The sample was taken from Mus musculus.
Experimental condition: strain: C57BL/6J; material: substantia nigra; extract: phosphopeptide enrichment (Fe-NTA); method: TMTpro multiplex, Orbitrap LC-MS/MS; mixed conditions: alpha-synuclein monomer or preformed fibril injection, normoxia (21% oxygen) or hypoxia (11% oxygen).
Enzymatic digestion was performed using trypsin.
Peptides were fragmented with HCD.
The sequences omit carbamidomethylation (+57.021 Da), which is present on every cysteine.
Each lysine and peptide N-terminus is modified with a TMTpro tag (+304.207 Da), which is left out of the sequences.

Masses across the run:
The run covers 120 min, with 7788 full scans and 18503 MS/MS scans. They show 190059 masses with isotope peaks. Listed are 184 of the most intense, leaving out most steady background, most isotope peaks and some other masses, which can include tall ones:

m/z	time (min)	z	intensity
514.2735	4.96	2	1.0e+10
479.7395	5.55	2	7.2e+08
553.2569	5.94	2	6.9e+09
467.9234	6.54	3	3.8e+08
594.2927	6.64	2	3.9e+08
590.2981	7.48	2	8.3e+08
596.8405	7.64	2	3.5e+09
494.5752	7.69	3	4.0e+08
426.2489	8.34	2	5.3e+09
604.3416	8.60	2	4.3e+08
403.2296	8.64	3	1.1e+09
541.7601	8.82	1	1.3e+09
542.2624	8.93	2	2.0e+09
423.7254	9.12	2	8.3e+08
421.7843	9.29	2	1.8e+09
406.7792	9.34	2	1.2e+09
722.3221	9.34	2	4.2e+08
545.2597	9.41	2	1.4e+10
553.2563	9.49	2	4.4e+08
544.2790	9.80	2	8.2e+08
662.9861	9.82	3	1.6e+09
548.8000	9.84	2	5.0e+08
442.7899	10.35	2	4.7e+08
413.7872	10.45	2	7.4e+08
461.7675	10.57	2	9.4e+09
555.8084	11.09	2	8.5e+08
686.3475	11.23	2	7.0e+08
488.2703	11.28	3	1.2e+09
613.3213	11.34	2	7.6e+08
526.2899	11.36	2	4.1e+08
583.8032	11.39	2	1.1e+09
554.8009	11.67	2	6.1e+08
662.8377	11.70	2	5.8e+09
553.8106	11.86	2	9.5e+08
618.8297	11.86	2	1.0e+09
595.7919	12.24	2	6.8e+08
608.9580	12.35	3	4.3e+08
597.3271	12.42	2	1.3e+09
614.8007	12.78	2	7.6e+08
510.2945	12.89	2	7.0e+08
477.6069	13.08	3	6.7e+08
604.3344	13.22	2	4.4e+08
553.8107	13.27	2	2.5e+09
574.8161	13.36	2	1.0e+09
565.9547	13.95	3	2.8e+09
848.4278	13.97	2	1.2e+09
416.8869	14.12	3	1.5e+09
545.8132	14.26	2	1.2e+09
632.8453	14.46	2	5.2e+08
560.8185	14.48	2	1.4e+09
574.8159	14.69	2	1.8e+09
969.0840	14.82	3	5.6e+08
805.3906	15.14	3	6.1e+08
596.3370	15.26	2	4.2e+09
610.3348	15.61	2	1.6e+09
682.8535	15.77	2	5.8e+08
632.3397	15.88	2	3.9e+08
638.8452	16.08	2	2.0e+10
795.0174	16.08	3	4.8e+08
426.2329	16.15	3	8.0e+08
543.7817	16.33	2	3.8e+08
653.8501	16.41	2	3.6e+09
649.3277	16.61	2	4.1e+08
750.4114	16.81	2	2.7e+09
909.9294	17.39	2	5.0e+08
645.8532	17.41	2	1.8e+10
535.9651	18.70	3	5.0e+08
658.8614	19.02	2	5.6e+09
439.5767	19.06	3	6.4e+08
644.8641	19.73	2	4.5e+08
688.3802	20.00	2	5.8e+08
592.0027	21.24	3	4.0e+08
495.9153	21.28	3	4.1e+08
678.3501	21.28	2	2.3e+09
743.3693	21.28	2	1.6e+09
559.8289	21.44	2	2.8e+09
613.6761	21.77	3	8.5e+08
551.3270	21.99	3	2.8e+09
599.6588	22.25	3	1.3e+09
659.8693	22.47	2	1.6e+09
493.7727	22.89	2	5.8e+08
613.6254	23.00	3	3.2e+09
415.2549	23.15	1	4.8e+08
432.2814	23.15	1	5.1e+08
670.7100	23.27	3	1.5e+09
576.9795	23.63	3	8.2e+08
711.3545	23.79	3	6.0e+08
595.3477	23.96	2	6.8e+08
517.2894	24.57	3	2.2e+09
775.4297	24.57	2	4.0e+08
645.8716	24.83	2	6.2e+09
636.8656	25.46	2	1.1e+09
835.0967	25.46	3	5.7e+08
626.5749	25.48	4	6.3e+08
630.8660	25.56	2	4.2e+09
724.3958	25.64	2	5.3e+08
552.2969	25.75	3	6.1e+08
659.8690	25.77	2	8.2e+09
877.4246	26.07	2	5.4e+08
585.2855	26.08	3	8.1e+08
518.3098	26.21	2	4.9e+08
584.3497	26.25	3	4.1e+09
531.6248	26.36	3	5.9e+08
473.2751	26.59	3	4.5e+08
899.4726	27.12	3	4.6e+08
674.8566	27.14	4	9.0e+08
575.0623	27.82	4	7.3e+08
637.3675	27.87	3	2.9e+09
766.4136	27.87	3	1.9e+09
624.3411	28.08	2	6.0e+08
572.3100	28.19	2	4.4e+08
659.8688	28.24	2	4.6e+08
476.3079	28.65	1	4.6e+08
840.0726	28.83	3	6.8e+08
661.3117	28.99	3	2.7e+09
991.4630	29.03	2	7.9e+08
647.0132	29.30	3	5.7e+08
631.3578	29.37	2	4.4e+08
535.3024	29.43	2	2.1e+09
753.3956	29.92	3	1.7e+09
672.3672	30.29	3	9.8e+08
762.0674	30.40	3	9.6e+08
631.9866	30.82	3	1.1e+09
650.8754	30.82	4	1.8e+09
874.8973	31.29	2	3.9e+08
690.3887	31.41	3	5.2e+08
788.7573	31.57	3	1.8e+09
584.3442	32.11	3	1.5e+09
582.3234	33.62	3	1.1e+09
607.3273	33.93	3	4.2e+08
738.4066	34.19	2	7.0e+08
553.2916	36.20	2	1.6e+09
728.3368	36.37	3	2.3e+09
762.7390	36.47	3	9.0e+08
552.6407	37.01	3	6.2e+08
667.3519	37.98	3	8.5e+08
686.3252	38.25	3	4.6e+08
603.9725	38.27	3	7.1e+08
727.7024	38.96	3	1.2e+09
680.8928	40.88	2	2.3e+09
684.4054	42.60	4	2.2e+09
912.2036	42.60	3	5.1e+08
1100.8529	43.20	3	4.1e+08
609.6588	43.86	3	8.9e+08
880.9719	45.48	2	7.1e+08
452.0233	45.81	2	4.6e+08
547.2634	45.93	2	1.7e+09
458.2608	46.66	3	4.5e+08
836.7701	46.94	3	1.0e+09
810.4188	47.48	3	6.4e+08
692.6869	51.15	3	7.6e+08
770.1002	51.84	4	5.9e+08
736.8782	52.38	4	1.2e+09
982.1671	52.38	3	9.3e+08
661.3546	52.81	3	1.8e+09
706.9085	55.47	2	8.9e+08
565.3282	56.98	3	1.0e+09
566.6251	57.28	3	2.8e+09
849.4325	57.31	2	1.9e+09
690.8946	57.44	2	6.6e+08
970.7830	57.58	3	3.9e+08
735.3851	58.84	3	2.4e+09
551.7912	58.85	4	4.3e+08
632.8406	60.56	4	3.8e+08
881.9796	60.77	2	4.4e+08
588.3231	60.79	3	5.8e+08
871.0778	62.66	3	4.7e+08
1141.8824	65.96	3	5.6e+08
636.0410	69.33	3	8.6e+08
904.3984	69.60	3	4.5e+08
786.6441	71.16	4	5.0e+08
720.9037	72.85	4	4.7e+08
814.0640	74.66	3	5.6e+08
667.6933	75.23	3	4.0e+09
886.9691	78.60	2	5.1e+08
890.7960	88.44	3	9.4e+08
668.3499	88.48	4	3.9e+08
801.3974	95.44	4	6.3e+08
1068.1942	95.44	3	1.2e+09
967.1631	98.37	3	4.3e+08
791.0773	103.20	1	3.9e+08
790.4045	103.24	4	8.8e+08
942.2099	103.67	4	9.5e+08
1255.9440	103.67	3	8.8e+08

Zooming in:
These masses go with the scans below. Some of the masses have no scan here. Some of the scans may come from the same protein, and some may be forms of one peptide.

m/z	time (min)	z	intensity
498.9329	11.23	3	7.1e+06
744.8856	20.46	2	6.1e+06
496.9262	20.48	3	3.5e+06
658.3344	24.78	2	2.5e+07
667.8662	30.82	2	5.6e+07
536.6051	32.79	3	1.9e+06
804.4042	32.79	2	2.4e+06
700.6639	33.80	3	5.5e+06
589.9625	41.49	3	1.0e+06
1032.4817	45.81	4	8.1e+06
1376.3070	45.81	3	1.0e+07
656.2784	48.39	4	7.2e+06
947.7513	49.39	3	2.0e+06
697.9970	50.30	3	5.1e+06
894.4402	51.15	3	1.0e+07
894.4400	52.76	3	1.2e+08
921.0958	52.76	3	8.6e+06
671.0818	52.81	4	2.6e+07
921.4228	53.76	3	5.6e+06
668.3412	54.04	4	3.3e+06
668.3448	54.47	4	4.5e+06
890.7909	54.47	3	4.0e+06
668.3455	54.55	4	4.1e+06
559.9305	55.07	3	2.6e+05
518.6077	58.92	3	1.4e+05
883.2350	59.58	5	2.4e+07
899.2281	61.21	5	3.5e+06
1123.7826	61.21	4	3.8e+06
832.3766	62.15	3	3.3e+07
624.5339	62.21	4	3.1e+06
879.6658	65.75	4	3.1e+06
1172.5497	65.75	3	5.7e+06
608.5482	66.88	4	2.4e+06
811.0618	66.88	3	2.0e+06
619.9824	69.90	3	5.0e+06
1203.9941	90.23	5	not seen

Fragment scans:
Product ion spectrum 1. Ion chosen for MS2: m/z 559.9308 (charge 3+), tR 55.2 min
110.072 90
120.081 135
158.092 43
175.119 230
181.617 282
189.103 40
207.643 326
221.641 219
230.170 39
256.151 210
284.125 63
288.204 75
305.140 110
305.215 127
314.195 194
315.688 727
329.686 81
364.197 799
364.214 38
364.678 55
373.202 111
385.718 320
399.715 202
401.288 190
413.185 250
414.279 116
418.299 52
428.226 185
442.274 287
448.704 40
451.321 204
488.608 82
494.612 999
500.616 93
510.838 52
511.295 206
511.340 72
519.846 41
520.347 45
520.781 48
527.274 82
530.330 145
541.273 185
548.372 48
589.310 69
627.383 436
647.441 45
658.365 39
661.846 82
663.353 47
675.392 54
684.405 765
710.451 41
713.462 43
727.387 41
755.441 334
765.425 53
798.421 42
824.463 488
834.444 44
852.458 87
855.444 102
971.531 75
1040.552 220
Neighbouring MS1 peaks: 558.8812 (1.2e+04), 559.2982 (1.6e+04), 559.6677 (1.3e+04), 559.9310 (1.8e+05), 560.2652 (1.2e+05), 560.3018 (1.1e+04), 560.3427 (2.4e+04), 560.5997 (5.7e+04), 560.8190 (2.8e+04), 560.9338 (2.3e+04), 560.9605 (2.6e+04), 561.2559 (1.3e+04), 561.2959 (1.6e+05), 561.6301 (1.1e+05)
Interpreted peaks:
175.119 → y1
288.204 → y2
401.288 → y3
530.330 → y4
627.383 → y5
314.195 → y5 2+
684.405 → y6
755.441 → y7
442.274 → b1
221.641 → b1 2+
305.140 → b2 2+
158.092 → y1-NH3
824.463 → y8-H3PO4
971.531 → y9-H3PO4
511.295 → b2-H3PO4
256.151 → b2-H3PO4 2+
658.365 → b3-H3PO4
329.686 → b3-H3PO4 2+
413.185 → b4-H3PO4 2+
448.704 → b5-H3PO4 2+
414.279 → a1
527.274 → prec-H3PO4 3+
284.125 → internal GPE
110.072 → Imm-H
120.081 → Imm-F
305.215 → cleaved tag
Peptide candidates:
1. HS[Phospho]FS[Phospho]AGPELLR	0.99
Source protein: Brefeldin A-inhibited guanine nucleotide-exchange protein 3 (Arfgef3, Q3UGY8)

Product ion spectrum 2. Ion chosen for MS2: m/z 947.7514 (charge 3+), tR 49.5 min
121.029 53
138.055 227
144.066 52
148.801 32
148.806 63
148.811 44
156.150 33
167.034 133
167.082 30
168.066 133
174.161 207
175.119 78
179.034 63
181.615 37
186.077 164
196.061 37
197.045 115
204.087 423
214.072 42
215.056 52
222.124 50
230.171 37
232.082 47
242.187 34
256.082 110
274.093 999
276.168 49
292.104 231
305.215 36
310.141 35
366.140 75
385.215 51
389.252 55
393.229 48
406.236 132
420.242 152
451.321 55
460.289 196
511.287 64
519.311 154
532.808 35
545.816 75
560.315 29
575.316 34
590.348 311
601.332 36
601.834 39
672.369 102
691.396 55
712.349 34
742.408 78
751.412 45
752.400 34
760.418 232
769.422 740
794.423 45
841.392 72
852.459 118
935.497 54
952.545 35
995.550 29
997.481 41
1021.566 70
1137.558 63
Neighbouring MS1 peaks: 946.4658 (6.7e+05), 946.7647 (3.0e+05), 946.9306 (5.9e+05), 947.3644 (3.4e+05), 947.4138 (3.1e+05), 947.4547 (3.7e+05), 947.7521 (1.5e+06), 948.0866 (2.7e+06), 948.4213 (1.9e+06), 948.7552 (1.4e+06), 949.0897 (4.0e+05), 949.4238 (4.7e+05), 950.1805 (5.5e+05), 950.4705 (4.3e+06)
Interpreted peaks:
175.119 → y1
276.168 → y2
389.252 → y3
460.289 → y4
575.316 → y5
672.369 → y6
769.422 → y7
385.215 → y7 2+
420.242 → b1
519.311 → b2
590.348 → b3
691.396 → b4
751.412 → y7-H2O
752.400 → y7-NH3
852.459 → y8-H3PO4
760.418 → b5-H3PO4
1137.558 → b8-H3PO4
310.141 → internal PPD
305.215 → cleaved tag
Peptide candidates:
1. DVATS[Phospho]PIS[Phospho]PTENNTT[Phospho]PPDALTR	0.85
Source protein: non-specific serine/threonine protein kinase (Pak1, G5E884)

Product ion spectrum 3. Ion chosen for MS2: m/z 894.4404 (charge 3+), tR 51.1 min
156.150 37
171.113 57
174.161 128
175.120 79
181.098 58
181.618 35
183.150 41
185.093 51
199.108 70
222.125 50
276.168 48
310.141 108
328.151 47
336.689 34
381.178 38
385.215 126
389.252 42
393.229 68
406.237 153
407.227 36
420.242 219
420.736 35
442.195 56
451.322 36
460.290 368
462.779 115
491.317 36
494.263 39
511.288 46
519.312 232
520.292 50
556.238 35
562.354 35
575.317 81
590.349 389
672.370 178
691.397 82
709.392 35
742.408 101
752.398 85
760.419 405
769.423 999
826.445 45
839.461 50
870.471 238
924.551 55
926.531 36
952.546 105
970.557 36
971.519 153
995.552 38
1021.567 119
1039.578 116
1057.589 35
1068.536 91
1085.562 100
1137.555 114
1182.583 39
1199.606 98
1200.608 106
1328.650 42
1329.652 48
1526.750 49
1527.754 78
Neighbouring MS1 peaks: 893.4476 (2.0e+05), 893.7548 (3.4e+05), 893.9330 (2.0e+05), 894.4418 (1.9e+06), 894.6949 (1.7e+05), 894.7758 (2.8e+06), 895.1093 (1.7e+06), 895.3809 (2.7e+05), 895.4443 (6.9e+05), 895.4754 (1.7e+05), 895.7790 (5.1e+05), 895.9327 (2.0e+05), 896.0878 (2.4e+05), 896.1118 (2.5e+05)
Relative to scan 2, this peptide measures about 159.93 Da lighter. The peaks in common include that scan's y1, y2, y3, y4, y5, y6, y7 and y7 2+.
Interpreted peaks:
175.120 → y1
276.168 → y2
389.252 → y3
460.290 → y4
575.317 → y5
672.370 → y6
336.689 → y6 2+
769.423 → y7
385.215 → y7 2+
870.471 → y8
971.519 → y9
1085.562 → y10
1199.606 → y11
1328.650 → y12
1526.750 → y14
420.242 → b1
519.312 → b2
590.349 → b3
691.397 → b4
1068.536 → b7
752.398 → y7-NH3
1182.583 → y11-NH3
760.419 → b5-H3PO4
970.557 → b7-H3PO4
1057.589 → b8-H3PO4
1137.555 → b8-H2O
491.317 → a2
562.354 → a3
171.113 → internal VA
181.098 → internal PT-H2O
185.093 → internal SP
199.108 → internal PT
310.141 → internal PPD
328.151 → internal PTE
381.178 → internal PPDA
442.195 → internal PTEN
494.263 → internal PPDAL
556.238 → internal PTENN
1200.608 → y11 isotope
1329.652 → y12 isotope
1527.754 → y14 isotope
Peptide candidates:
1. DVATS[Phospho]PISPTENNTTPPDALTR	0.98
Source protein: non-specific serine/threonine protein kinase (Pak1, G5E884)

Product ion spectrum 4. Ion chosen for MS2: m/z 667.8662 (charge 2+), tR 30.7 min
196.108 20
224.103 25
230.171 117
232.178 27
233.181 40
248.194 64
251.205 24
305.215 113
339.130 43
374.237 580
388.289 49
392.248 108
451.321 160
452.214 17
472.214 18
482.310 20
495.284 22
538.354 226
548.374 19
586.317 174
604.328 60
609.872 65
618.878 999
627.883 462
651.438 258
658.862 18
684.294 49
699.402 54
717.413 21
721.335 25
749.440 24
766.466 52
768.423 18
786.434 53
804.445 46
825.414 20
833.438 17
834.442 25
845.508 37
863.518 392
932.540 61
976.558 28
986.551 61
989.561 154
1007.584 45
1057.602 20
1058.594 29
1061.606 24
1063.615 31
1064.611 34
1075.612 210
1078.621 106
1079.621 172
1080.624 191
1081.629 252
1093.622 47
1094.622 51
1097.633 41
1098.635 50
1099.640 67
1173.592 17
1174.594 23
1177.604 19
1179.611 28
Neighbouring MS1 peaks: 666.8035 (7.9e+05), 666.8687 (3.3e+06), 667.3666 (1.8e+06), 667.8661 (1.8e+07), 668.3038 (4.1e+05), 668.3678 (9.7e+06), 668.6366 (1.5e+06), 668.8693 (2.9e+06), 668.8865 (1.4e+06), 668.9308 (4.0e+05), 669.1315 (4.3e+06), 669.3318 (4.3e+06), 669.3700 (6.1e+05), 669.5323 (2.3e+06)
Interpreted peaks: none made
Peptide candidates: unidentified

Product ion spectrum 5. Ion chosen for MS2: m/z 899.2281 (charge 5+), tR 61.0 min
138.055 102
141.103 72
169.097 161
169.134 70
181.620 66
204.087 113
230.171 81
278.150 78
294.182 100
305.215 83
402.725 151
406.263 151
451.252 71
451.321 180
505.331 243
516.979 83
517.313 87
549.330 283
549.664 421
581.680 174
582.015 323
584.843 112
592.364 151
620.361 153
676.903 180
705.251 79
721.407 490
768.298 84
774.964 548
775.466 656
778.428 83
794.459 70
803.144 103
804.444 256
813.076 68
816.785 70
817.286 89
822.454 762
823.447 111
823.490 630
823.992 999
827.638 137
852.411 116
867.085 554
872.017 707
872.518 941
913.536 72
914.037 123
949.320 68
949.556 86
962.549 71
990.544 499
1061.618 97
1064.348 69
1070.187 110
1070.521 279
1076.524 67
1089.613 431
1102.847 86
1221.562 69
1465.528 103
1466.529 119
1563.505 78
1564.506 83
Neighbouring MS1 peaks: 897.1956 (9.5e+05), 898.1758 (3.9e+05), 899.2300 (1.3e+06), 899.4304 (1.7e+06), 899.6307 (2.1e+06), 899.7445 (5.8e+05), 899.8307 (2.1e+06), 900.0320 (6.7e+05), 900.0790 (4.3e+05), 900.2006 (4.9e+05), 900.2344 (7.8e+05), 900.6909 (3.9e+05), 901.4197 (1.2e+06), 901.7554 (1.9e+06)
Interpreted peaks:
451.321 → y1
584.843 → y7 2+
620.361 → y8 2+
676.903 → y9 2+
774.964 → y11 2+
516.979 → y11 3+
823.490 → y12 2+
549.330 → y12 3+
872.017 → y13 2+
581.680 → y13 3+
406.263 → b1
505.331 → b2
592.364 → b3
721.407 → b4
822.454 → b5
990.544 → b7
1089.613 → b8
913.536 → y14-H3PO4 2+
804.444 → b5-H2O
794.459 → a5
962.549 → a7
1061.618 → a8
141.103 → internal PA-CO
169.097 → internal PA
294.182 → internal VPP
705.251 → internal PPVS[Phospho]ED
305.215 → cleaved tag
517.313 → y11 3+ isotope
549.664 → y12 3+ isotope
582.015 → y13 3+ isotope
775.466 → y11 2+ isotope
823.992 → y12 2+ isotope
872.518 → y13 2+ isotope
914.037 → y14-H3PO4 2+ isotope
Peptide candidates:
1. TVSETPAVPPVS[Phospho]EDEDDDDDAT[Phospho]PPPVIAPRPEHTK	0.90
Source protein: non-specific serine/threonine protein kinase (Pak1, G5E884)

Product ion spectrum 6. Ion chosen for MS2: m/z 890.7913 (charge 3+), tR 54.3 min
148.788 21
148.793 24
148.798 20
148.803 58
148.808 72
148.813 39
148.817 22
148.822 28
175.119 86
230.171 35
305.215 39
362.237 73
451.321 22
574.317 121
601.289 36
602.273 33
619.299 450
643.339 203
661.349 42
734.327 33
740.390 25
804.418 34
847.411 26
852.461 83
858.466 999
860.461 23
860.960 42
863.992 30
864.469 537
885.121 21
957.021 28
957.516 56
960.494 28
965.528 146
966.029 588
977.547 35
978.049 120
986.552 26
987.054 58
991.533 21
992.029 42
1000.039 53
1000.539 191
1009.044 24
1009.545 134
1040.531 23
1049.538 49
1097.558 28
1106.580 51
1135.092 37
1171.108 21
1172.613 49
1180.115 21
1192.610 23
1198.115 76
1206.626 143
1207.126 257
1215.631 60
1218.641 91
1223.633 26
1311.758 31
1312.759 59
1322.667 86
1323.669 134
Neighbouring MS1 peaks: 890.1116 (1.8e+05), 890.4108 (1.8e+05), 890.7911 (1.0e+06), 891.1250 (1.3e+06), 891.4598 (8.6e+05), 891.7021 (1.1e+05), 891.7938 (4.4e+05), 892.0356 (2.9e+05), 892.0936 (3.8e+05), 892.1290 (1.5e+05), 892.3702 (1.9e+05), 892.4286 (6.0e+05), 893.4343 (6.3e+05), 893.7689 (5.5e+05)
Interpreted peaks:
175.119 → y1
619.299 → y5
734.327 → y6
847.411 → y7
960.494 → y8
1097.558 → y9
1322.667 → y11
860.461 → y14 2+
965.528 → y16 2+
362.237 → b1
574.317 → b3
602.273 → y5-NH3
957.021 → y16-NH3 2+
1000.039 → y17-H3PO4 2+
643.339 → b4-H3PO4
740.390 → b5-H3PO4
977.547 → b15-H3PO4 2+
885.121 → prec-NH3 3+
305.215 → cleaved tag
860.960 → y14 2+ isotope
957.516 → y16-NH3 2+ isotope
1323.669 → y11 isotope
Peptide candidates:
1. GPDS[Phospho]PLLQRPQHLIDQGQMR	0.99
Source protein: Brefeldin A-inhibited guanine nucleotide-exchange protein 3 (Arfgef3, Q3UGY8)

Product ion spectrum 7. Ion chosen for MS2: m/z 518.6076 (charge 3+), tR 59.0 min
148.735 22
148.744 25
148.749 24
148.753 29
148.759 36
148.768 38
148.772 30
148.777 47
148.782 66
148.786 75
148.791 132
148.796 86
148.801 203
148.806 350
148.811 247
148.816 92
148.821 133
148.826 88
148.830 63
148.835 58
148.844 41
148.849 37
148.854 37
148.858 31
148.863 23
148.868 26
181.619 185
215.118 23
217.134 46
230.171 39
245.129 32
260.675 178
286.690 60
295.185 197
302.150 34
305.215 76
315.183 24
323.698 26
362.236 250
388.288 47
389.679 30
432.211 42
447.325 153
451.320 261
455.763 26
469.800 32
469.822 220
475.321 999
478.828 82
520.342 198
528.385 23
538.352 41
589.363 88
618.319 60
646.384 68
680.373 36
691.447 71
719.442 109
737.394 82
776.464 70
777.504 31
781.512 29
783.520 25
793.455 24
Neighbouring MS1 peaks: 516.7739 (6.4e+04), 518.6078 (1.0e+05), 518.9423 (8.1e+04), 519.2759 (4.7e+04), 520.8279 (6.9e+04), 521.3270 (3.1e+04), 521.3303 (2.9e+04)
Interpreted peaks:
451.320 → y1
618.319 → y2
389.679 → y3 2+
362.236 → b1
475.321 → b2
719.442 → b4
776.464 → b5
520.342 → y2-H3PO4
260.675 → y2-H3PO4 2+
680.373 → y3-H3PO4
737.394 → y4-H3PO4
447.325 → a2
691.447 → a4
217.134 → internal PF-CO
245.129 → internal PF
302.150 → internal PFG
305.215 → cleaved tag
Peptide candidates:
1. GLPFGCS[Phospho]K	0.99
Source protein: Heterogeneous nuclear ribonucleoprotein H (Hnrnph1, O35737) (or a close relative)

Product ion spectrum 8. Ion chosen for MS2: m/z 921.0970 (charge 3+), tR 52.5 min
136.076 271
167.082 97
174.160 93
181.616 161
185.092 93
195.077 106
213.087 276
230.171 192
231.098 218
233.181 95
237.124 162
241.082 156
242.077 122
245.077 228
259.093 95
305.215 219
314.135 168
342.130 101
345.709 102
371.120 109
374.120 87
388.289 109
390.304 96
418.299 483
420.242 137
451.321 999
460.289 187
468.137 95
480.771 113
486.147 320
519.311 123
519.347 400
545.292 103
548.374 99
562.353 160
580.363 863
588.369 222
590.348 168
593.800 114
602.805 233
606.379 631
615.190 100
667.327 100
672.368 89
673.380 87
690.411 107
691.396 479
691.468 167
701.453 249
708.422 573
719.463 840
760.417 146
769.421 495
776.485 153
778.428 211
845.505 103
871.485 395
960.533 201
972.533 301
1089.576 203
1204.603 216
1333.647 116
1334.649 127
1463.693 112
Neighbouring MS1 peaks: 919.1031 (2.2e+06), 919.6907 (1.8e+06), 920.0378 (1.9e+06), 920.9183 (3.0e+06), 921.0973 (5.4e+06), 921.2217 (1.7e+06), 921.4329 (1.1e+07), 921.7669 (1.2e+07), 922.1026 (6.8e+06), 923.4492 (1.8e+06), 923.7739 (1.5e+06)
Interpreted peaks:
460.289 → y4
672.368 → y6
769.421 → y7
420.242 → b1
519.311 → b2
590.348 → b3
691.396 → b4
778.428 → b5
673.380 → b4-H2O
760.417 → b5-H2O
562.353 → a3
305.215 → cleaved tag
Peptide candidates:
1. DVATSPIS[Phospho]PTENNTT[Phospho]PPDALTR	0.50
2. DVATSPIS[Phospho]PTENNT[Phospho]TPPDALTR	0.15
3. DVATSPIS[Phospho]PT[Phospho]ENNTTPPDALTR	0.10
4. DVATS[Phospho]PIS[Phospho]PTENNTTPPDALTR	0.05
Same sequence; the site is what is uncertain.
Source protein: non-specific serine/threonine protein kinase (Pak1, G5E884), if the peptide is right

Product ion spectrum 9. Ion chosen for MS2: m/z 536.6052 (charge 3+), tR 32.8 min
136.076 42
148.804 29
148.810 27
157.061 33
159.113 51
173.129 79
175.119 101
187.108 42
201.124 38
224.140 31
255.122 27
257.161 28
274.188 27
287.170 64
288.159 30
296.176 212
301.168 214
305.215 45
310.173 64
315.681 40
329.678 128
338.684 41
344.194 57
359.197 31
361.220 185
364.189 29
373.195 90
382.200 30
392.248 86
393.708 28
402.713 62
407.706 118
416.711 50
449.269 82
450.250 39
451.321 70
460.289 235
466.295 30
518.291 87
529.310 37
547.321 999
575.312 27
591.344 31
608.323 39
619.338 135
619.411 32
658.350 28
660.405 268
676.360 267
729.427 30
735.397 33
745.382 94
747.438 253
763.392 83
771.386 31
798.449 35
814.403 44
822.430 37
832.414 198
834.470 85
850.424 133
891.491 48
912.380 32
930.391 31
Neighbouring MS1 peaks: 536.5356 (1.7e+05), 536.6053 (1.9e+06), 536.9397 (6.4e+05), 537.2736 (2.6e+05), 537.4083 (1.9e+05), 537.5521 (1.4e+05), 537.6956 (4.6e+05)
Interpreted peaks:
175.119 → y1
274.188 → y2
361.220 → y3
460.289 → y4
547.321 → y5
660.405 → y6
747.438 → y7
834.470 → y8
891.491 → y9
392.248 → b1
449.269 → b2
257.161 → y2-NH3
344.194 → y3-NH3
529.310 → y5-H2O
729.427 → y7-H2O
518.291 → b3-H3PO4
619.338 → b4-H3PO4
676.360 → b5-H3PO4
763.392 → b6-H3PO4
850.424 → b7-H3PO4
930.391 → b7-H2O
159.113 → internal SV-CO
173.129 → internal SL-CO
187.108 → internal SV
201.124 → internal SL
305.215 → cleaved tag
Peptide candidates:
1. SGS[Phospho]TGSSLSVSVR	0.90
2. SGST[Phospho]GSSLSVSVR	0.05
Same sequence; the site is what is uncertain.
Source protein: Brefeldin A-inhibited guanine nucleotide-exchange protein 3 (Arfgef3, Q3UGY8)

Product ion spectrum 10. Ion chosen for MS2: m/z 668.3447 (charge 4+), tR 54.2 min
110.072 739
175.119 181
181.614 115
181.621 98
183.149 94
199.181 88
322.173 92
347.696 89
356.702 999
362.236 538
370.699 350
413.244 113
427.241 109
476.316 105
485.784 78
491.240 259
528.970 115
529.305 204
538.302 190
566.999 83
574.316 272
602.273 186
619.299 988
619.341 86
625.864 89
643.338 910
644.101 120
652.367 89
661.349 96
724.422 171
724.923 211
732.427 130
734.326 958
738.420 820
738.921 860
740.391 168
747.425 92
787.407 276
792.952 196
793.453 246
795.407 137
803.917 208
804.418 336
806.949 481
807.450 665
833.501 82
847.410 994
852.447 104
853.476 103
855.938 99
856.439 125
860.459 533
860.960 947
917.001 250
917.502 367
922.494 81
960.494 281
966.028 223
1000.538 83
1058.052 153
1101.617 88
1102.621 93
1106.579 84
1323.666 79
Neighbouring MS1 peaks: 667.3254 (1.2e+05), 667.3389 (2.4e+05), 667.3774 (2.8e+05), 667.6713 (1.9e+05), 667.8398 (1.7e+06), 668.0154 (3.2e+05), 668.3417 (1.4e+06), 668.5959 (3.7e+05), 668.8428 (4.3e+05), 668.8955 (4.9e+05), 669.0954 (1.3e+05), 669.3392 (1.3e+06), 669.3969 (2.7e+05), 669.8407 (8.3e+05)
The same neutral mass as scan 6, at another charge and at about the same time. Recurring here: that scan's b1, b3, y1, y5, y6, y7, y8 and y14 2+.
Interpreted peaks:
175.119 → y1
491.240 → y4
619.299 → y5
734.326 → y6
847.410 → y7
960.494 → y8
803.917 → y13 2+
860.459 → y14 2+
917.001 → y15 2+
362.236 → b1
574.316 → b3
787.407 → b11 2+
855.938 → b12 2+
602.273 → y5-NH3
795.407 → y13-NH3 2+
643.338 → b4-H3PO4
740.391 → b5-H3PO4
853.476 → b6-H3PO4
625.864 → b9-H3PO4 2+
738.420 → b11-H3PO4 2+
806.949 → b12-H3PO4 2+
110.072 → Imm-H
738.921 → b11-H3PO4 2+ isotope
804.418 → y13 2+ isotope
807.450 → b12-H3PO4 2+ isotope
856.439 → b12 2+ isotope
860.960 → y14 2+ isotope
917.502 → y15 2+ isotope
Peptide candidates:
1. GPDS[Phospho]PLLQRPQHLIDQGQMR	0.99
Source protein: Brefeldin A-inhibited guanine nucleotide-exchange protein 3 (Arfgef3, Q3UGY8)

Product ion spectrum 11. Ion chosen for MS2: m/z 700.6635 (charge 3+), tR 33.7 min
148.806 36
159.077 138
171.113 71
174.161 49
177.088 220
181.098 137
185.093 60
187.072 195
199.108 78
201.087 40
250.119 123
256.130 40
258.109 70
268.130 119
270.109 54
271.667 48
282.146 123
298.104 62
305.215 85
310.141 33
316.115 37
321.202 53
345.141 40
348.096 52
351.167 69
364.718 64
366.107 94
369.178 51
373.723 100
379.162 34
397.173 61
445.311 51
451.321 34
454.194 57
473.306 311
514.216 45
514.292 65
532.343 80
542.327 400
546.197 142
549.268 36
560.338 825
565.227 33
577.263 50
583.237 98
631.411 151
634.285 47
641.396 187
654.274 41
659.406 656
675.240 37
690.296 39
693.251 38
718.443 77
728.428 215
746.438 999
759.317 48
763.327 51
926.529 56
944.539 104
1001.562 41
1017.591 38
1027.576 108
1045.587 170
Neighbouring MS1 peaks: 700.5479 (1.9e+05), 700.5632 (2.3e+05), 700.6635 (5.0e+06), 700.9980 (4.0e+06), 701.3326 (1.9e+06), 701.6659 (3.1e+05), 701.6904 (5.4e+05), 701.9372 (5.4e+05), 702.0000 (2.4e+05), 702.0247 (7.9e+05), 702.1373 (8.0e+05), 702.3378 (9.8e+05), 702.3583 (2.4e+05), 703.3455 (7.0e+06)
Interpreted peaks:
177.088 → y2
690.296 → y7
514.216 → y15 3+
473.306 → b2
560.338 → b3
659.406 → b4
746.438 → b5
944.539 → b7
1045.587 → b8
159.077 → y2-H2O
345.141 → y4-H2O
759.317 → y8-H3PO4
542.327 → b3-H2O
641.396 → b4-H2O
728.428 → b5-H2O
926.529 → b7-H2O
1027.576 → b8-H2O
445.311 → a2
532.343 → a3
631.411 → a4
718.443 → a5
1017.591 → a8
171.113 → internal PT-CO
181.098 → internal PT-H2O
185.093 → internal SP
187.072 → internal EG
199.108 → internal PT
201.087 → internal EA
258.109 → internal GEA
298.104 → internal EGE-H2O
316.115 → internal EGE
348.096 → internal PTS[Phospho]-H2O
366.107 → internal PTS[Phospho]
693.251 → internal PTS[Phospho]PTE
305.215 → cleaved tag
Peptide candidates:
1. PASVSPTTPTS[Phospho]PTEGEAS	0.80
2. PASVSPTTPT[Phospho]SPTEGEAS	0.05
3. PASVSPTT[Phospho]PTSPTEGEAS	0.05
Same sequence; the site is what is uncertain.
Source protein: Cytoplasmic dynein 1 light intermediate chain 1 (Dync1li1, Q8R1Q8)

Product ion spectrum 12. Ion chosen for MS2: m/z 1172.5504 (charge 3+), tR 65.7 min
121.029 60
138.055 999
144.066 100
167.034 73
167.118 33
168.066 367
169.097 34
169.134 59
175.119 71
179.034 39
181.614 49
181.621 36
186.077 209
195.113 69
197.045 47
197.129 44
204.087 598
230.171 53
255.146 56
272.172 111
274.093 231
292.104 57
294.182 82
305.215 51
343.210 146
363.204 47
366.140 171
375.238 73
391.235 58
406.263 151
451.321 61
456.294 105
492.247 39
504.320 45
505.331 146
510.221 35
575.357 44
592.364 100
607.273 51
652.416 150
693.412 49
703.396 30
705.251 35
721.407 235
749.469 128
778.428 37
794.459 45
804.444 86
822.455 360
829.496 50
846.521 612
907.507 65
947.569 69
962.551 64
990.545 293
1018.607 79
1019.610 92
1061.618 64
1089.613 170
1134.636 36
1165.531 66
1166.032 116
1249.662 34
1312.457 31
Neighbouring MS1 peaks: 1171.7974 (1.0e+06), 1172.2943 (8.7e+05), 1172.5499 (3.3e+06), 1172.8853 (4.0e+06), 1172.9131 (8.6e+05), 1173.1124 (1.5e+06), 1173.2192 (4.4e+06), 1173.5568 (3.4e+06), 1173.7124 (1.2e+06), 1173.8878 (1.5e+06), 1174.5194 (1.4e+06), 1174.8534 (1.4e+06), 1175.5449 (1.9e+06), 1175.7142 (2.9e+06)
Relative to scan 5, the neutral mass is about 976.47 Da lighter. Shared peaks include scan 5's b1, b2, b3, b4, b5, b7 and b8.
Interpreted peaks:
175.119 → y1
272.172 → y2
343.210 → y3
456.294 → y4
652.416 → y6
749.469 → y7
375.238 → y7 2+
846.521 → y8
947.569 → y9
1018.607 → y10
406.263 → b1
505.331 → b2
592.364 → b3
721.407 → b4
822.455 → b5
990.545 → b7
1089.613 → b8
255.146 → y2-NH3
829.496 → y8-NH3
703.396 → b4-H2O
804.444 → b5-H2O
693.412 → a4
794.459 → a5
962.551 → a7
1061.618 → a8
167.118 → internal PP-CO
169.097 → internal PA
169.134 → internal VP-CO
195.113 → internal PP
197.129 → internal VP
294.182 → internal VPP
391.235 → internal PPPV
504.320 → internal PPPVI
575.357 → internal PPPVIA
705.251 → internal PPVS[Phospho]ED
305.215 → cleaved tag
1019.610 → y10 isotope
Peptide candidates:
1. TVSETPAVPPVS[Phospho]EDEDDDDDATPPPVIAPR	0.99
Source protein: non-specific serine/threonine protein kinase (Pak1, G5E884)

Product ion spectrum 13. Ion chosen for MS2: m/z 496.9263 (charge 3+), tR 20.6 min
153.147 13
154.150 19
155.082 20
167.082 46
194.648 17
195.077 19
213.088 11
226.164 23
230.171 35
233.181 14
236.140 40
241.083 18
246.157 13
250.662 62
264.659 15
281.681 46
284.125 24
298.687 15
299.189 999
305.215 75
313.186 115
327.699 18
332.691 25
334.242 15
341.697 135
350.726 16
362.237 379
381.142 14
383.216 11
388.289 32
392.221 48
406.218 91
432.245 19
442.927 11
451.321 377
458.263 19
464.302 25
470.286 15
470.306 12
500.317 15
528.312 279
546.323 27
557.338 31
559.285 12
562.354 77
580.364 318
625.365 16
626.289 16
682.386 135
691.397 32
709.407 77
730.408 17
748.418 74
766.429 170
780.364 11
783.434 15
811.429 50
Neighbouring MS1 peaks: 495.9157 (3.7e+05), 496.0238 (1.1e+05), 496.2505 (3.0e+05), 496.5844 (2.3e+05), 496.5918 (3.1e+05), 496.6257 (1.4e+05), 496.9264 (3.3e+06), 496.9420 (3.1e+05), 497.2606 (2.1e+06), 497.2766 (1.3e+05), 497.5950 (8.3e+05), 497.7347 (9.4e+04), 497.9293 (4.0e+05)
Interpreted peaks:
451.321 → y1
226.164 → y1 2+
580.364 → y2
709.407 → y3
766.429 → y4
432.245 → y5 2+
362.237 → b1
626.289 → b3
780.364 → b5
562.354 → y2-H2O
281.681 → y2-H2O 2+
691.397 → y3-H2O
748.418 → y4-H2O
528.312 → b3-H3PO4
625.365 → b4-H3PO4
682.386 → b5-H3PO4
811.429 → b6-H3PO4
334.242 → a1
155.082 → internal PG
284.125 → internal PGE
305.215 → cleaved tag
Peptide candidates:
1. GPS[Phospho]PGEEK	0.99
Source protein: Brefeldin A-inhibited guanine nucleotide-exchange protein 3 (Arfgef3, Q3UGY8)

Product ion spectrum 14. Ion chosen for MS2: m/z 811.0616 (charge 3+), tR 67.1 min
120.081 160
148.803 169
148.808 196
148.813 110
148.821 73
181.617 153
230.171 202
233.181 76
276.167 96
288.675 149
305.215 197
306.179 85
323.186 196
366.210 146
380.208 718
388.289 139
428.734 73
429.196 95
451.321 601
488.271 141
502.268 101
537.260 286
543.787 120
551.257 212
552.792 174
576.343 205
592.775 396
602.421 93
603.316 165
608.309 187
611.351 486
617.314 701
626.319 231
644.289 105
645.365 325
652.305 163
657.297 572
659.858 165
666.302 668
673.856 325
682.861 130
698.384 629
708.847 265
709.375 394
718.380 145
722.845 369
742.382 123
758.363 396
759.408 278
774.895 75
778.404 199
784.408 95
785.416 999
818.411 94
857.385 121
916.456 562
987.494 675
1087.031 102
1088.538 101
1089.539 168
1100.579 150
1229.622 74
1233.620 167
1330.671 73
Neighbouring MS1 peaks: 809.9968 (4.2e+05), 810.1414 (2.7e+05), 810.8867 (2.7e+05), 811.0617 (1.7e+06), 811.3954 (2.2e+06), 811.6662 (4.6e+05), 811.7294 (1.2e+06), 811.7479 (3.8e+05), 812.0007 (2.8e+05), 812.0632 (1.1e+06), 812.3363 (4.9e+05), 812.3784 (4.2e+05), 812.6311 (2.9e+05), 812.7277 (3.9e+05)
Interpreted peaks:
451.321 → y1
611.351 → y2
306.179 → y2 2+
698.384 → y3
785.416 → y4
916.456 → y5
987.494 → y6
1100.579 → y7
1229.622 → y8
1330.671 → y9
576.343 → b2
288.675 → b2 2+
857.385 → b4
429.196 → b4 2+
551.257 → b6 2+
666.302 → b8 2+
722.845 → b9 2+
758.363 → b10 2+
645.365 → b3-H3PO4
323.186 → b3-H3PO4 2+
759.408 → b4-H3PO4
380.208 → b4-H3PO4 2+
428.734 → b5-H3PO4 2+
502.268 → b6-H3PO4 2+
552.792 → b7-H3PO4 2+
592.775 → b7-H2O 2+
1233.620 → b8-H3PO4
617.314 → b8-H3PO4 2+
657.297 → b8-H2O 2+
673.856 → b9-H3PO4 2+
709.375 → b10-H3PO4 2+
774.895 → b11-H3PO4 2+
818.411 → b12-H3PO4 2+
778.404 → prec-H3PO4 3+
120.081 → Imm-F
305.215 → cleaved tag
Peptide candidates:
1. RDS[Phospho]NPFTEIAMSSCK	0.99
Source protein: Small conductance calcium-activated potassium channel protein 3 (Kcnn3, P58391)

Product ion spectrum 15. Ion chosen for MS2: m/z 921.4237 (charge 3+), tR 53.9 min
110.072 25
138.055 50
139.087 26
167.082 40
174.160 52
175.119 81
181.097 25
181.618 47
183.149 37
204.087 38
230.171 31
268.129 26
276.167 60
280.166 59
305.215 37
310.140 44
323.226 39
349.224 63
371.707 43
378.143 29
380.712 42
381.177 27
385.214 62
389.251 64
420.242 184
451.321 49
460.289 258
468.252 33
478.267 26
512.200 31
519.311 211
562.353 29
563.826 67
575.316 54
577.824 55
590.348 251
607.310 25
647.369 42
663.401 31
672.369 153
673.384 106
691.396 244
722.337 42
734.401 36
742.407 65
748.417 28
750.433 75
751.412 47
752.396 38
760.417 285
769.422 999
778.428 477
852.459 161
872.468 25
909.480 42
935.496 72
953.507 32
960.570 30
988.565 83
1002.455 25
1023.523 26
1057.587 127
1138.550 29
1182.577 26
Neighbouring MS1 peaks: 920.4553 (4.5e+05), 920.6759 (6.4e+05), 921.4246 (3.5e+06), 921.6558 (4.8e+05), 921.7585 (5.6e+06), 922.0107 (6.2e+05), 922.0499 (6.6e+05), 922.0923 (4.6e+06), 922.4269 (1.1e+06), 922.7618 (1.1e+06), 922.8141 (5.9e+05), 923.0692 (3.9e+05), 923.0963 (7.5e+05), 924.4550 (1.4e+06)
Interpreted peaks:
175.119 → y1
276.167 → y2
389.251 → y3
460.289 → y4
575.316 → y5
672.369 → y6
769.422 → y7
385.214 → y7 2+
420.242 → b1
519.311 → b2
590.348 → b3
691.396 → b4
778.428 → b5
988.565 → b7
751.412 → y7-H2O
752.396 → y7-NH3
852.459 → y8-H2O
953.507 → y9-H3PO4
1182.577 → y11-H3PO4
673.384 → b4-H2O
760.417 → b5-H2O
1057.587 → b8-H3PO4
562.353 → a3
663.401 → a4
750.433 → a5
960.570 → a7
310.140 → internal PPD
378.143 → internal PIS[Phospho]
381.177 → internal PPDA
305.215 → cleaved tag
Peptide candidates:
1. DVATSPIS[Phospho]PTENN[Deamidated]T[Phospho]TPPDALTR	0.50
2. DVATSPIS[Phospho]PTEN[Deamidated]NT[Phospho]TPPDALTR	0.40
Source protein: non-specific serine/threonine protein kinase (Pak1, G5E884)

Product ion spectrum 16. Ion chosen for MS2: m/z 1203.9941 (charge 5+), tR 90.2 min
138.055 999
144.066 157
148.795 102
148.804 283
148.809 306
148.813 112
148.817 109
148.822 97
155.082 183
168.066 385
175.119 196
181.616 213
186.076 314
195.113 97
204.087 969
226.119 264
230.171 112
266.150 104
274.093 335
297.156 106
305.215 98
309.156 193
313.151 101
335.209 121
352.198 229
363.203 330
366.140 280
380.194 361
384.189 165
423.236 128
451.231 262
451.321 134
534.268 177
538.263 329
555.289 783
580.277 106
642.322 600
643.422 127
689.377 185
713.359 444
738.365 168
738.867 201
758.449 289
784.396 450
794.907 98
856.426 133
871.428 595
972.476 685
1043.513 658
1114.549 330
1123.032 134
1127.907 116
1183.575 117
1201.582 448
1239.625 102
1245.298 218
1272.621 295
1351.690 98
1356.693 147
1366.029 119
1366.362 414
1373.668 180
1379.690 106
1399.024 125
Interpreted peaks: none made
Peptide candidates: no reliable match

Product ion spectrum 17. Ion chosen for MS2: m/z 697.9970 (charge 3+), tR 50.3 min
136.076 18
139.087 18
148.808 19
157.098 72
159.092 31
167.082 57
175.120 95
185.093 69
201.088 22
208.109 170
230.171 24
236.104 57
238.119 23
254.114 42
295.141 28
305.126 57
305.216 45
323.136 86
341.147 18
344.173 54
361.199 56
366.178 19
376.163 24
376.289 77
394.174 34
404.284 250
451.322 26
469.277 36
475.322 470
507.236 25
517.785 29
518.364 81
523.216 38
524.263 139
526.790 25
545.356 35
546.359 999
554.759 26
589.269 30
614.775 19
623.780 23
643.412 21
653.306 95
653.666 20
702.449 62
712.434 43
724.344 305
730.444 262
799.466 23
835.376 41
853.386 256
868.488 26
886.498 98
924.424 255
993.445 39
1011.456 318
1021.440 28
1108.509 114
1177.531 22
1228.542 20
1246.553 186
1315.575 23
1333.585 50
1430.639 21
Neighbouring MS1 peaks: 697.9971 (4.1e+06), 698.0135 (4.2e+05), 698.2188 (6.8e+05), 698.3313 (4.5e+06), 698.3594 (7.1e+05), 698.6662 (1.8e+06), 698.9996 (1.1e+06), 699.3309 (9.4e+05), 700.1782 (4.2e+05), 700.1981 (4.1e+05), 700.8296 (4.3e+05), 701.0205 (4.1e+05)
Interpreted peaks:
175.120 → y1
361.199 → y2
524.263 → y3
653.306 → y4
724.344 → y5
853.386 → y6
924.424 → y7
1011.456 → y8
1108.509 → y9
554.759 → y9 2+
404.284 → b1
475.322 → b2
546.359 → b3
643.412 → b4
730.444 → b5
344.173 → y2-NH3
507.236 → y3-NH3
835.376 → y6-H2O
993.445 → y8-H2O
1177.531 → y10-H3PO4
589.269 → y10-H3PO4 2+
712.434 → b5-H2O
799.466 → b6-H2O
886.498 → b7-H3PO4
376.289 → a1
518.364 → a3
702.449 → a5
157.098 → internal PS-CO
167.082 → internal PS-H2O
185.093 → internal PS
201.088 → internal AE
136.076 → Imm-Y
159.092 → Imm-W
305.216 → cleaved tag
Peptide candidates:
1. VAAPSSS[Phospho]PSAEAEYWR	0.95
Source protein: Brefeldin A-inhibited guanine nucleotide-exchange protein 3 (Arfgef3, Q3UGY8)

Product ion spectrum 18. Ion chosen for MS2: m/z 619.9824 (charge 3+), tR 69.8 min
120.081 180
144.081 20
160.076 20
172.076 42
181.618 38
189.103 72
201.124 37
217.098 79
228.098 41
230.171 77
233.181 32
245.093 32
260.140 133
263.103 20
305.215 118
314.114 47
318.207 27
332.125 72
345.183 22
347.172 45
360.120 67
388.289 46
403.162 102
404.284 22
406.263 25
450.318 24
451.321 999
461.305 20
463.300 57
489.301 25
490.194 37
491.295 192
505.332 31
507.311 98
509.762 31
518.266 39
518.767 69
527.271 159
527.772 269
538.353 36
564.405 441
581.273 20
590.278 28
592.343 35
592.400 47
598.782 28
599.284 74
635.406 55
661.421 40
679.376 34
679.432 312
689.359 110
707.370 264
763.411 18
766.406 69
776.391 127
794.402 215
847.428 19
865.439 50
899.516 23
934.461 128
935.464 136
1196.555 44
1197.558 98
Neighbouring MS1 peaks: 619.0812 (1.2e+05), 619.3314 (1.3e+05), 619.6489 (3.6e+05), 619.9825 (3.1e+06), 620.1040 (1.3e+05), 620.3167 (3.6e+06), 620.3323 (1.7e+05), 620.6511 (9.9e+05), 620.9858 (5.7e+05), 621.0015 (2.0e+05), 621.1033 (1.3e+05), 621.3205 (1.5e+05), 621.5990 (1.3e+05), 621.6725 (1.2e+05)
Interpreted peaks:
451.321 → y1
564.405 → y2
679.432 → y3
491.295 → b1
707.370 → b3
794.402 → b4
865.439 → b5
661.421 → y3-H2O
689.359 → b3-H2O
776.391 → b4-H2O
847.428 → b5-H2O
934.461 → b6-H3PO4
1196.555 → b8-H3PO4
463.300 → a1
592.343 → a2
679.376 → a3
766.406 → a4
263.103 → internal FD
120.081 → Imm-F
305.215 → cleaved tag
935.464 → b6-H3PO4 isotope
Peptide candidates:
1. WESSAS[Phospho]FDLK	0.99
Source protein: Rho guanine nucleotide exchange factor 18 (Arhgef18, Q6P9R4)

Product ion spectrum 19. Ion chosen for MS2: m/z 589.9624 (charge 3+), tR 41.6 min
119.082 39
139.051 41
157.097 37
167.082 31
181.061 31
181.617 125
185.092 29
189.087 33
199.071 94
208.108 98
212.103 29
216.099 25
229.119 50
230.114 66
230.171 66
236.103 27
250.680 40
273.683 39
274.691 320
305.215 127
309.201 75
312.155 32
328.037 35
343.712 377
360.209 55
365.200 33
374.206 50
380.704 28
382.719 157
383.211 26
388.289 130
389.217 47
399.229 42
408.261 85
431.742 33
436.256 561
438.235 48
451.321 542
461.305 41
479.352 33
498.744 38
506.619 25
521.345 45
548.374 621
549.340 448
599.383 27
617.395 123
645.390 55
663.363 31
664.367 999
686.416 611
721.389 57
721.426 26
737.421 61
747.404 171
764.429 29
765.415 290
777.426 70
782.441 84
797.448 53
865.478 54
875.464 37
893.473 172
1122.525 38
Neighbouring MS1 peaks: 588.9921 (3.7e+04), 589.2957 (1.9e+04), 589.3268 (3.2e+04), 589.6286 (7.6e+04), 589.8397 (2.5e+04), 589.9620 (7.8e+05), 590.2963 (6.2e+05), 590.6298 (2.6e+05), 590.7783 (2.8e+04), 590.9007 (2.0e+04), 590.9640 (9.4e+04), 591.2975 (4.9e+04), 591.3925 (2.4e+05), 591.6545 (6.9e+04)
Interpreted peaks:
451.321 → y1
548.374 → y2
274.691 → y2 2+
436.256 → b1
549.340 → b2
664.367 → b3
765.415 → b4
893.473 → b5
617.395 → y3-H3PO4
309.201 → y3-H3PO4 2+
777.426 → y4-H3PO4
389.217 → y4-H3PO4 2+
747.404 → b4-H2O
875.464 → b5-H2O
1122.525 → b7-H3PO4
408.261 → a1
521.345 → a2
737.421 → a4
865.478 → a5
212.103 → internal TQ-H2O
229.119 → internal LD
230.114 → internal TQ
328.037 → internal CS[Phospho]
305.215 → cleaved tag
Peptide candidates:
1. MLDTQCS[Phospho]PK	0.99
Source protein: Brefeldin A-inhibited guanine nucleotide-exchange protein 3 (Arfgef3, Q3UGY8)

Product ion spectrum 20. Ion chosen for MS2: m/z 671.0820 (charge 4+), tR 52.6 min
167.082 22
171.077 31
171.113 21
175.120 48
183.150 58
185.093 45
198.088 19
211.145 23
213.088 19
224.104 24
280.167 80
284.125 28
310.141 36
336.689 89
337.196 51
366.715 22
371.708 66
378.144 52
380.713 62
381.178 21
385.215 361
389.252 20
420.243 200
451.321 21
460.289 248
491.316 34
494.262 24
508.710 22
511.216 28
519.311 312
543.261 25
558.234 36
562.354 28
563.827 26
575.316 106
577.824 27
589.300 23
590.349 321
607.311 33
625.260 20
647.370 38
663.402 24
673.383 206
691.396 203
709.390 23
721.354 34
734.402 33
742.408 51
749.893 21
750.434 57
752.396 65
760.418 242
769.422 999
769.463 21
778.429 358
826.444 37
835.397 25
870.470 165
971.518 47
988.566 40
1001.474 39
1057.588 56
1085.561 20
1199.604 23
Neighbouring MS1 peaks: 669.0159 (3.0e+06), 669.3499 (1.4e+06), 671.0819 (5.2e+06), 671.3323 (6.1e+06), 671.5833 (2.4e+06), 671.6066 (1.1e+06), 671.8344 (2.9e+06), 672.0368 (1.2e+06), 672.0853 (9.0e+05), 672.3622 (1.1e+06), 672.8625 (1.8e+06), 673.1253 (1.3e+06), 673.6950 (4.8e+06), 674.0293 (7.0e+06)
The same neutral mass as scan 3, in a different charge state. A modification may sit on another residue here, which would move the fragments between the two sites. The peaks in common include that scan's y5, y6 2+, y7, y7 2+, y8, y9, y10 and y11.
Interpreted peaks:
175.120 → y1
389.252 → y3
460.289 → y4
575.316 → y5
336.689 → y6 2+
769.422 → y7
385.215 → y7 2+
870.470 → y8
971.518 → y9
1085.561 → y10
1199.604 → y11
420.243 → b1
519.311 → b2
590.349 → b3
691.396 → b4
778.429 → b5
988.566 → b7
752.396 → y7-NH3
673.383 → b4-H2O
760.418 → b5-H2O
1057.588 → b8-H3PO4
491.316 → a2
562.354 → a3
663.402 → a4
750.434 → a5
167.082 → internal SP-H2O
171.113 → internal VA
183.150 → internal PI-CO
185.093 → internal SP
211.145 → internal PI
213.088 → internal PD
284.125 → internal PDA
310.141 → internal PPD
378.144 → internal PIS[Phospho]
381.178 → internal PPDA
494.262 → internal PPDAL
Peptide candidates:
1. DVATSPIS[Phospho]PTENNTTPPDALTR	0.95
Source protein: non-specific serine/threonine protein kinase (Pak1, G5E884)

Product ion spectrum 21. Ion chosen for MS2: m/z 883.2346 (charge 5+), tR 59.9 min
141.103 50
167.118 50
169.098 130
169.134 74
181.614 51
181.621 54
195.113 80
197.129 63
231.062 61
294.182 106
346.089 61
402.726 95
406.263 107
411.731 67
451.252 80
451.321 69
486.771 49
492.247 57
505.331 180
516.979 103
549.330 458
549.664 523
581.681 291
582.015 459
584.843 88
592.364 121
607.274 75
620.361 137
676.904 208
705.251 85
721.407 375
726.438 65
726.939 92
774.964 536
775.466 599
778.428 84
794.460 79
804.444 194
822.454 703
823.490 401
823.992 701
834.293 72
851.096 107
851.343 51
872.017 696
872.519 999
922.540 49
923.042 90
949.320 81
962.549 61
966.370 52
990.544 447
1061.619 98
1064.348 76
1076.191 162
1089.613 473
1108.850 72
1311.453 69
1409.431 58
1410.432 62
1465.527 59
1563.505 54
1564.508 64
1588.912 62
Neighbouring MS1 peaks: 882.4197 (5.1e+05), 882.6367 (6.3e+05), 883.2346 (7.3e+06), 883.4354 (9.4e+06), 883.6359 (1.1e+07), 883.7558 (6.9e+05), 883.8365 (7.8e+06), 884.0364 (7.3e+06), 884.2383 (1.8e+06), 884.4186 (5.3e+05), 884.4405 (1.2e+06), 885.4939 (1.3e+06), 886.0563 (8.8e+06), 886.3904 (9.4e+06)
Relative to scan 5, the neutral mass is about 79.97 Da lighter. Shared peaks include that scan's y8 2+, y9 2+, y11 2+, y11 3+, y12 2+, y12 3+, y13 2+ and y13 3+.
Interpreted peaks:
451.321 → y1
584.843 → y7 2+
620.361 → y8 2+
676.904 → y9 2+
726.438 → y10 2+
774.964 → y11 2+
516.979 → y11 3+
823.490 → y12 2+
549.330 → y12 3+
872.017 → y13 2+
581.681 → y13 3+
922.540 → y14 2+
406.263 → b1
505.331 → b2
592.364 → b3
721.407 → b4
822.454 → b5
990.544 → b7
1089.613 → b8
804.444 → b5-H2O
794.460 → a5
962.549 → a7
1061.619 → a8
141.103 → internal PA-CO
167.118 → internal PP-CO
169.098 → internal PA
169.134 → internal VP-CO
195.113 → internal PP
197.129 → internal VP
231.062 → internal DD
294.182 → internal VPP
346.089 → internal DDD
705.251 → internal PPVS[Phospho]ED
549.664 → y12 3+ isotope
582.015 → y13 3+ isotope
726.939 → y10 2+ isotope
775.466 → y11 2+ isotope
823.992 → y12 2+ isotope
872.519 → y13 2+ isotope
923.042 → y14 2+ isotope
Peptide candidates:
1. TVSETPAVPPVS[Phospho]EDEDDDDDATPPPVIAPRPEHTK	0.75
2. TVSETPAVPPVSEDEDDDDDAT[Phospho]PPPVIAPRPEHTK	0.15
Same sequence; the site is what is uncertain.
Source protein: non-specific serine/threonine protein kinase (Pak1, G5E884)

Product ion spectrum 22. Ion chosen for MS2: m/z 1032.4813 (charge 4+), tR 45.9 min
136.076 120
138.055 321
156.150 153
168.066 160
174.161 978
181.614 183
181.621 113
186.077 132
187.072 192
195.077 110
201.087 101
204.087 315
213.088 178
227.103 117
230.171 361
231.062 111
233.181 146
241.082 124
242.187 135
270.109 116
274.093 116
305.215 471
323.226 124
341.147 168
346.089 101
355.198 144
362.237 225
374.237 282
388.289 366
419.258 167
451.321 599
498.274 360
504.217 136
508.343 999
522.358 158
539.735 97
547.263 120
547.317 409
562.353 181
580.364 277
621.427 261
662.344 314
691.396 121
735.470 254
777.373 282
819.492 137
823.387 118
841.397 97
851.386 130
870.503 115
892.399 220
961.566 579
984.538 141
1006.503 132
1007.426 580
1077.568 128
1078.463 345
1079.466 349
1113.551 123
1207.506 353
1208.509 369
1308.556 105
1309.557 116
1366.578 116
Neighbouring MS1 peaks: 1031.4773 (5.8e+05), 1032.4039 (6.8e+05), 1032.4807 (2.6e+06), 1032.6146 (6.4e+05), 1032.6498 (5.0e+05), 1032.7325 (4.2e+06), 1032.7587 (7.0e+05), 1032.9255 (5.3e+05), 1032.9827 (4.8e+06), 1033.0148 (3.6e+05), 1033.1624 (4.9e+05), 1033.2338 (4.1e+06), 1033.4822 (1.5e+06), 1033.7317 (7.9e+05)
Interpreted peaks:
451.321 → y1
508.343 → y2
621.427 → y3
735.470 → y4
961.566 → y6
362.237 → b1
419.258 → b2
547.317 → b3
662.344 → b4
777.373 → b5
892.399 → b6
1007.426 → b7
1078.463 → b8
1207.506 → b9
1308.556 → b10
341.147 → internal PEN
346.089 → internal DDD
691.396 → internal EEK
305.215 → cleaved tag
1079.466 → b8 isotope
1208.509 → b9 isotope
1309.557 → b10 isotope
Peptide candidates:
1. GGQDDDDAETGLT[Phospho]EGEGEGEEEKEPENLGK	0.95
Source protein: Synaptotagmin-2 (Syt2, P46097)

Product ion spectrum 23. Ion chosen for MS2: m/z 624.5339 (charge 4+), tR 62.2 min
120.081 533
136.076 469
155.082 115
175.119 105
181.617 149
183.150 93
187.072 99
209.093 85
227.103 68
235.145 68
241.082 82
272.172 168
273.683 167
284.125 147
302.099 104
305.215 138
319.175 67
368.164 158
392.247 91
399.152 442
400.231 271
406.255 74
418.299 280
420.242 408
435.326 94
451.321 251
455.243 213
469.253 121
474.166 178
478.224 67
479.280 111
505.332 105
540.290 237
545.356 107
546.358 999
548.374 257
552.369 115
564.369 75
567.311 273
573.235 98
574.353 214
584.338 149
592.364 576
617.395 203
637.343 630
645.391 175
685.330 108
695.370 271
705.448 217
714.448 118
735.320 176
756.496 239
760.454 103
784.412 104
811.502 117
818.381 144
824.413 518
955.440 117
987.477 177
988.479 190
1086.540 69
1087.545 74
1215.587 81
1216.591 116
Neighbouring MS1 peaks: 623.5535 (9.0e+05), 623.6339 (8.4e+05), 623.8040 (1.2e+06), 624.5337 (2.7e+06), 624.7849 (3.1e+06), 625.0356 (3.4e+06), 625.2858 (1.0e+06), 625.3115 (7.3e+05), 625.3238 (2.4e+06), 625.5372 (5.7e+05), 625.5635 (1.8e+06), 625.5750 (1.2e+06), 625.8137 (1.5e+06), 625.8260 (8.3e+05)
Interpreted peaks:
175.119 → y1
400.231 → y3
735.320 → y6
368.164 → y6 2+
420.242 → b1
567.311 → b2
695.370 → b3
824.413 → b4
987.477 → b5
1086.540 → b6
1215.587 → b7
469.253 → y4-H3PO4
540.290 → y5-H3PO4
637.343 → y6-H3PO4
319.175 → y6-H3PO4 2+
784.412 → y7-H3PO4
392.247 → a1
284.125 → internal EPG
302.099 → internal GED
399.152 → internal PGED
120.081 → Imm-F
136.076 → Imm-Y
305.215 → cleaved tag
988.479 → b5 isotope
1087.545 → b6 isotope
1216.591 → b7 isotope
Peptide candidates:
1. DFQEYVEPGEDFPAS[Phospho]PQR	0.98
Source protein: Cytoplasmic dynein 1 light intermediate chain 1 (Dync1li1, Q8R1Q8)

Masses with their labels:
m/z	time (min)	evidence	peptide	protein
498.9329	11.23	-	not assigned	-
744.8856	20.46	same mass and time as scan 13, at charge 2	GPS[Phospho]PGEEK	Arfgef3
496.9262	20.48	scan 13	GPS[Phospho]PGEEK	Arfgef3
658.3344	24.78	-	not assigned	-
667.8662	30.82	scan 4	not assigned	-
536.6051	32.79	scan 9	SGS[Phospho]TGSSLSVSVR (site uncertain)	Arfgef3
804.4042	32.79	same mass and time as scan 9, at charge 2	SGS[Phospho]TGSSLSVSVR (site uncertain)	Arfgef3
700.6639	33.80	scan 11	PASVSPTTPTS[Phospho]PTEGEAS (site uncertain)	Dync1li1
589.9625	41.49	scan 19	MLDTQCS[Phospho]PK	Arfgef3
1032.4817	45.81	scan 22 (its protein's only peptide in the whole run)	GGQDDDDAETGLT[Phospho]EGEGEGEEEKEPENLGK	Syt2 (rests on one peptide)
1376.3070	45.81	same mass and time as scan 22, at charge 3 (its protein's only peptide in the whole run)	GGQDDDDAETGLT[Phospho]EGEGEGEEEKEPENLGK	Syt2 (rests on one peptide)
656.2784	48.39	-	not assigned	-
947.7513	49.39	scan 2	DVATS[Phospho]PIS[Phospho]PTENNTT[Phospho]PPDALTR	Pak1
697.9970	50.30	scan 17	VAAPSSS[Phospho]PSAEAEYWR	Arfgef3
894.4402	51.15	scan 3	DVATS[Phospho]PISPTENNTTPPDALTR	Pak1
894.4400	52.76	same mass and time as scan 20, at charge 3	DVATSPIS[Phospho]PTENNTTPPDALTR	Pak1
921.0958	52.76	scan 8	DVATSPIS[Phospho]PTENNTT[Phospho]PPDALTR (only a guess)	Pak1, if the peptide is right
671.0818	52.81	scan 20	DVATSPIS[Phospho]PTENNTTPPDALTR	Pak1
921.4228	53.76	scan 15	DVATSPIS[Phospho]PTENN[Deamidated]T[Phospho]TPPDALTR (uncertain)	Pak1
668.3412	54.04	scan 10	GPDS[Phospho]PLLQRPQHLIDQGQMR	Arfgef3
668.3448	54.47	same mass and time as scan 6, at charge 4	GPDS[Phospho]PLLQRPQHLIDQGQMR	Arfgef3
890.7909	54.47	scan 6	GPDS[Phospho]PLLQRPQHLIDQGQMR	Arfgef3
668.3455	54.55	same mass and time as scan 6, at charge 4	GPDS[Phospho]PLLQRPQHLIDQGQMR	Arfgef3
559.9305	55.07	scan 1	HS[Phospho]FS[Phospho]AGPELLR	Arfgef3
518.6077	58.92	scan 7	GLPFGCS[Phospho]K	Hnrnph1 (or a close relative)
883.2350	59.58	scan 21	TVSETPAVPPVS[Phospho]EDEDDDDDATPPPVIAPRPEHTK (site uncertain)	Pak1
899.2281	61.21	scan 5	TVSETPAVPPVS[Phospho]EDEDDDDDAT[Phospho]PPPVIAPRPEHTK	Pak1
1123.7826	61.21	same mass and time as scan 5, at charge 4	TVSETPAVPPVS[Phospho]EDEDDDDDAT[Phospho]PPPVIAPRPEHTK	Pak1
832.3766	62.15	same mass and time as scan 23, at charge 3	DFQEYVEPGEDFPAS[Phospho]PQR	Dync1li1
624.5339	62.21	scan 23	DFQEYVEPGEDFPAS[Phospho]PQR	Dync1li1
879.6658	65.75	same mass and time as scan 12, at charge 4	TVSETPAVPPVS[Phospho]EDEDDDDDATPPPVIAPR	Pak1
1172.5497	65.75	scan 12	TVSETPAVPPVS[Phospho]EDEDDDDDATPPPVIAPR	Pak1
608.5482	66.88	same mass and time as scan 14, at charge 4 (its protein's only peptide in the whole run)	RDS[Phospho]NPFTEIAMSSCK	Kcnn3 (rests on one peptide)
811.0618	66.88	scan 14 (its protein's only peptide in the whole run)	RDS[Phospho]NPFTEIAMSSCK	Kcnn3 (rests on one peptide)
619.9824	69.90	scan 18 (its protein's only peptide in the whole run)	WESSAS[Phospho]FDLK	Arhgef18 (rests on one peptide)
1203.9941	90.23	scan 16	not assigned	-

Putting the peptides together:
- Scans 1, 6, 9, 10, 13, 17 and 19: 6 peptides of Brefeldin A-inhibited guanine nucleotide-exchange protein 3 (Arfgef3, Q3UGY8). These scans cover residues 1640-1655, 1665-1673, 1734-1741, 2051-2081 and 2088-2100 of its 2170 residues.
- Scans 2, 3, 5, 12, 15, 20 and 21: 3 peptides of non-specific serine/threonine protein kinase (Pak1, G5E884). These scans cover residues 163-197 and 215-236 of its 544 residues. Scan 8 may belong here too.
- Scans 11 and 23: 2 peptides of Cytoplasmic dynein 1 light intermediate chain 1 (Dync1li1, Q8R1Q8). These scans cover residues 193-210 and 506-523 of its 523 residues.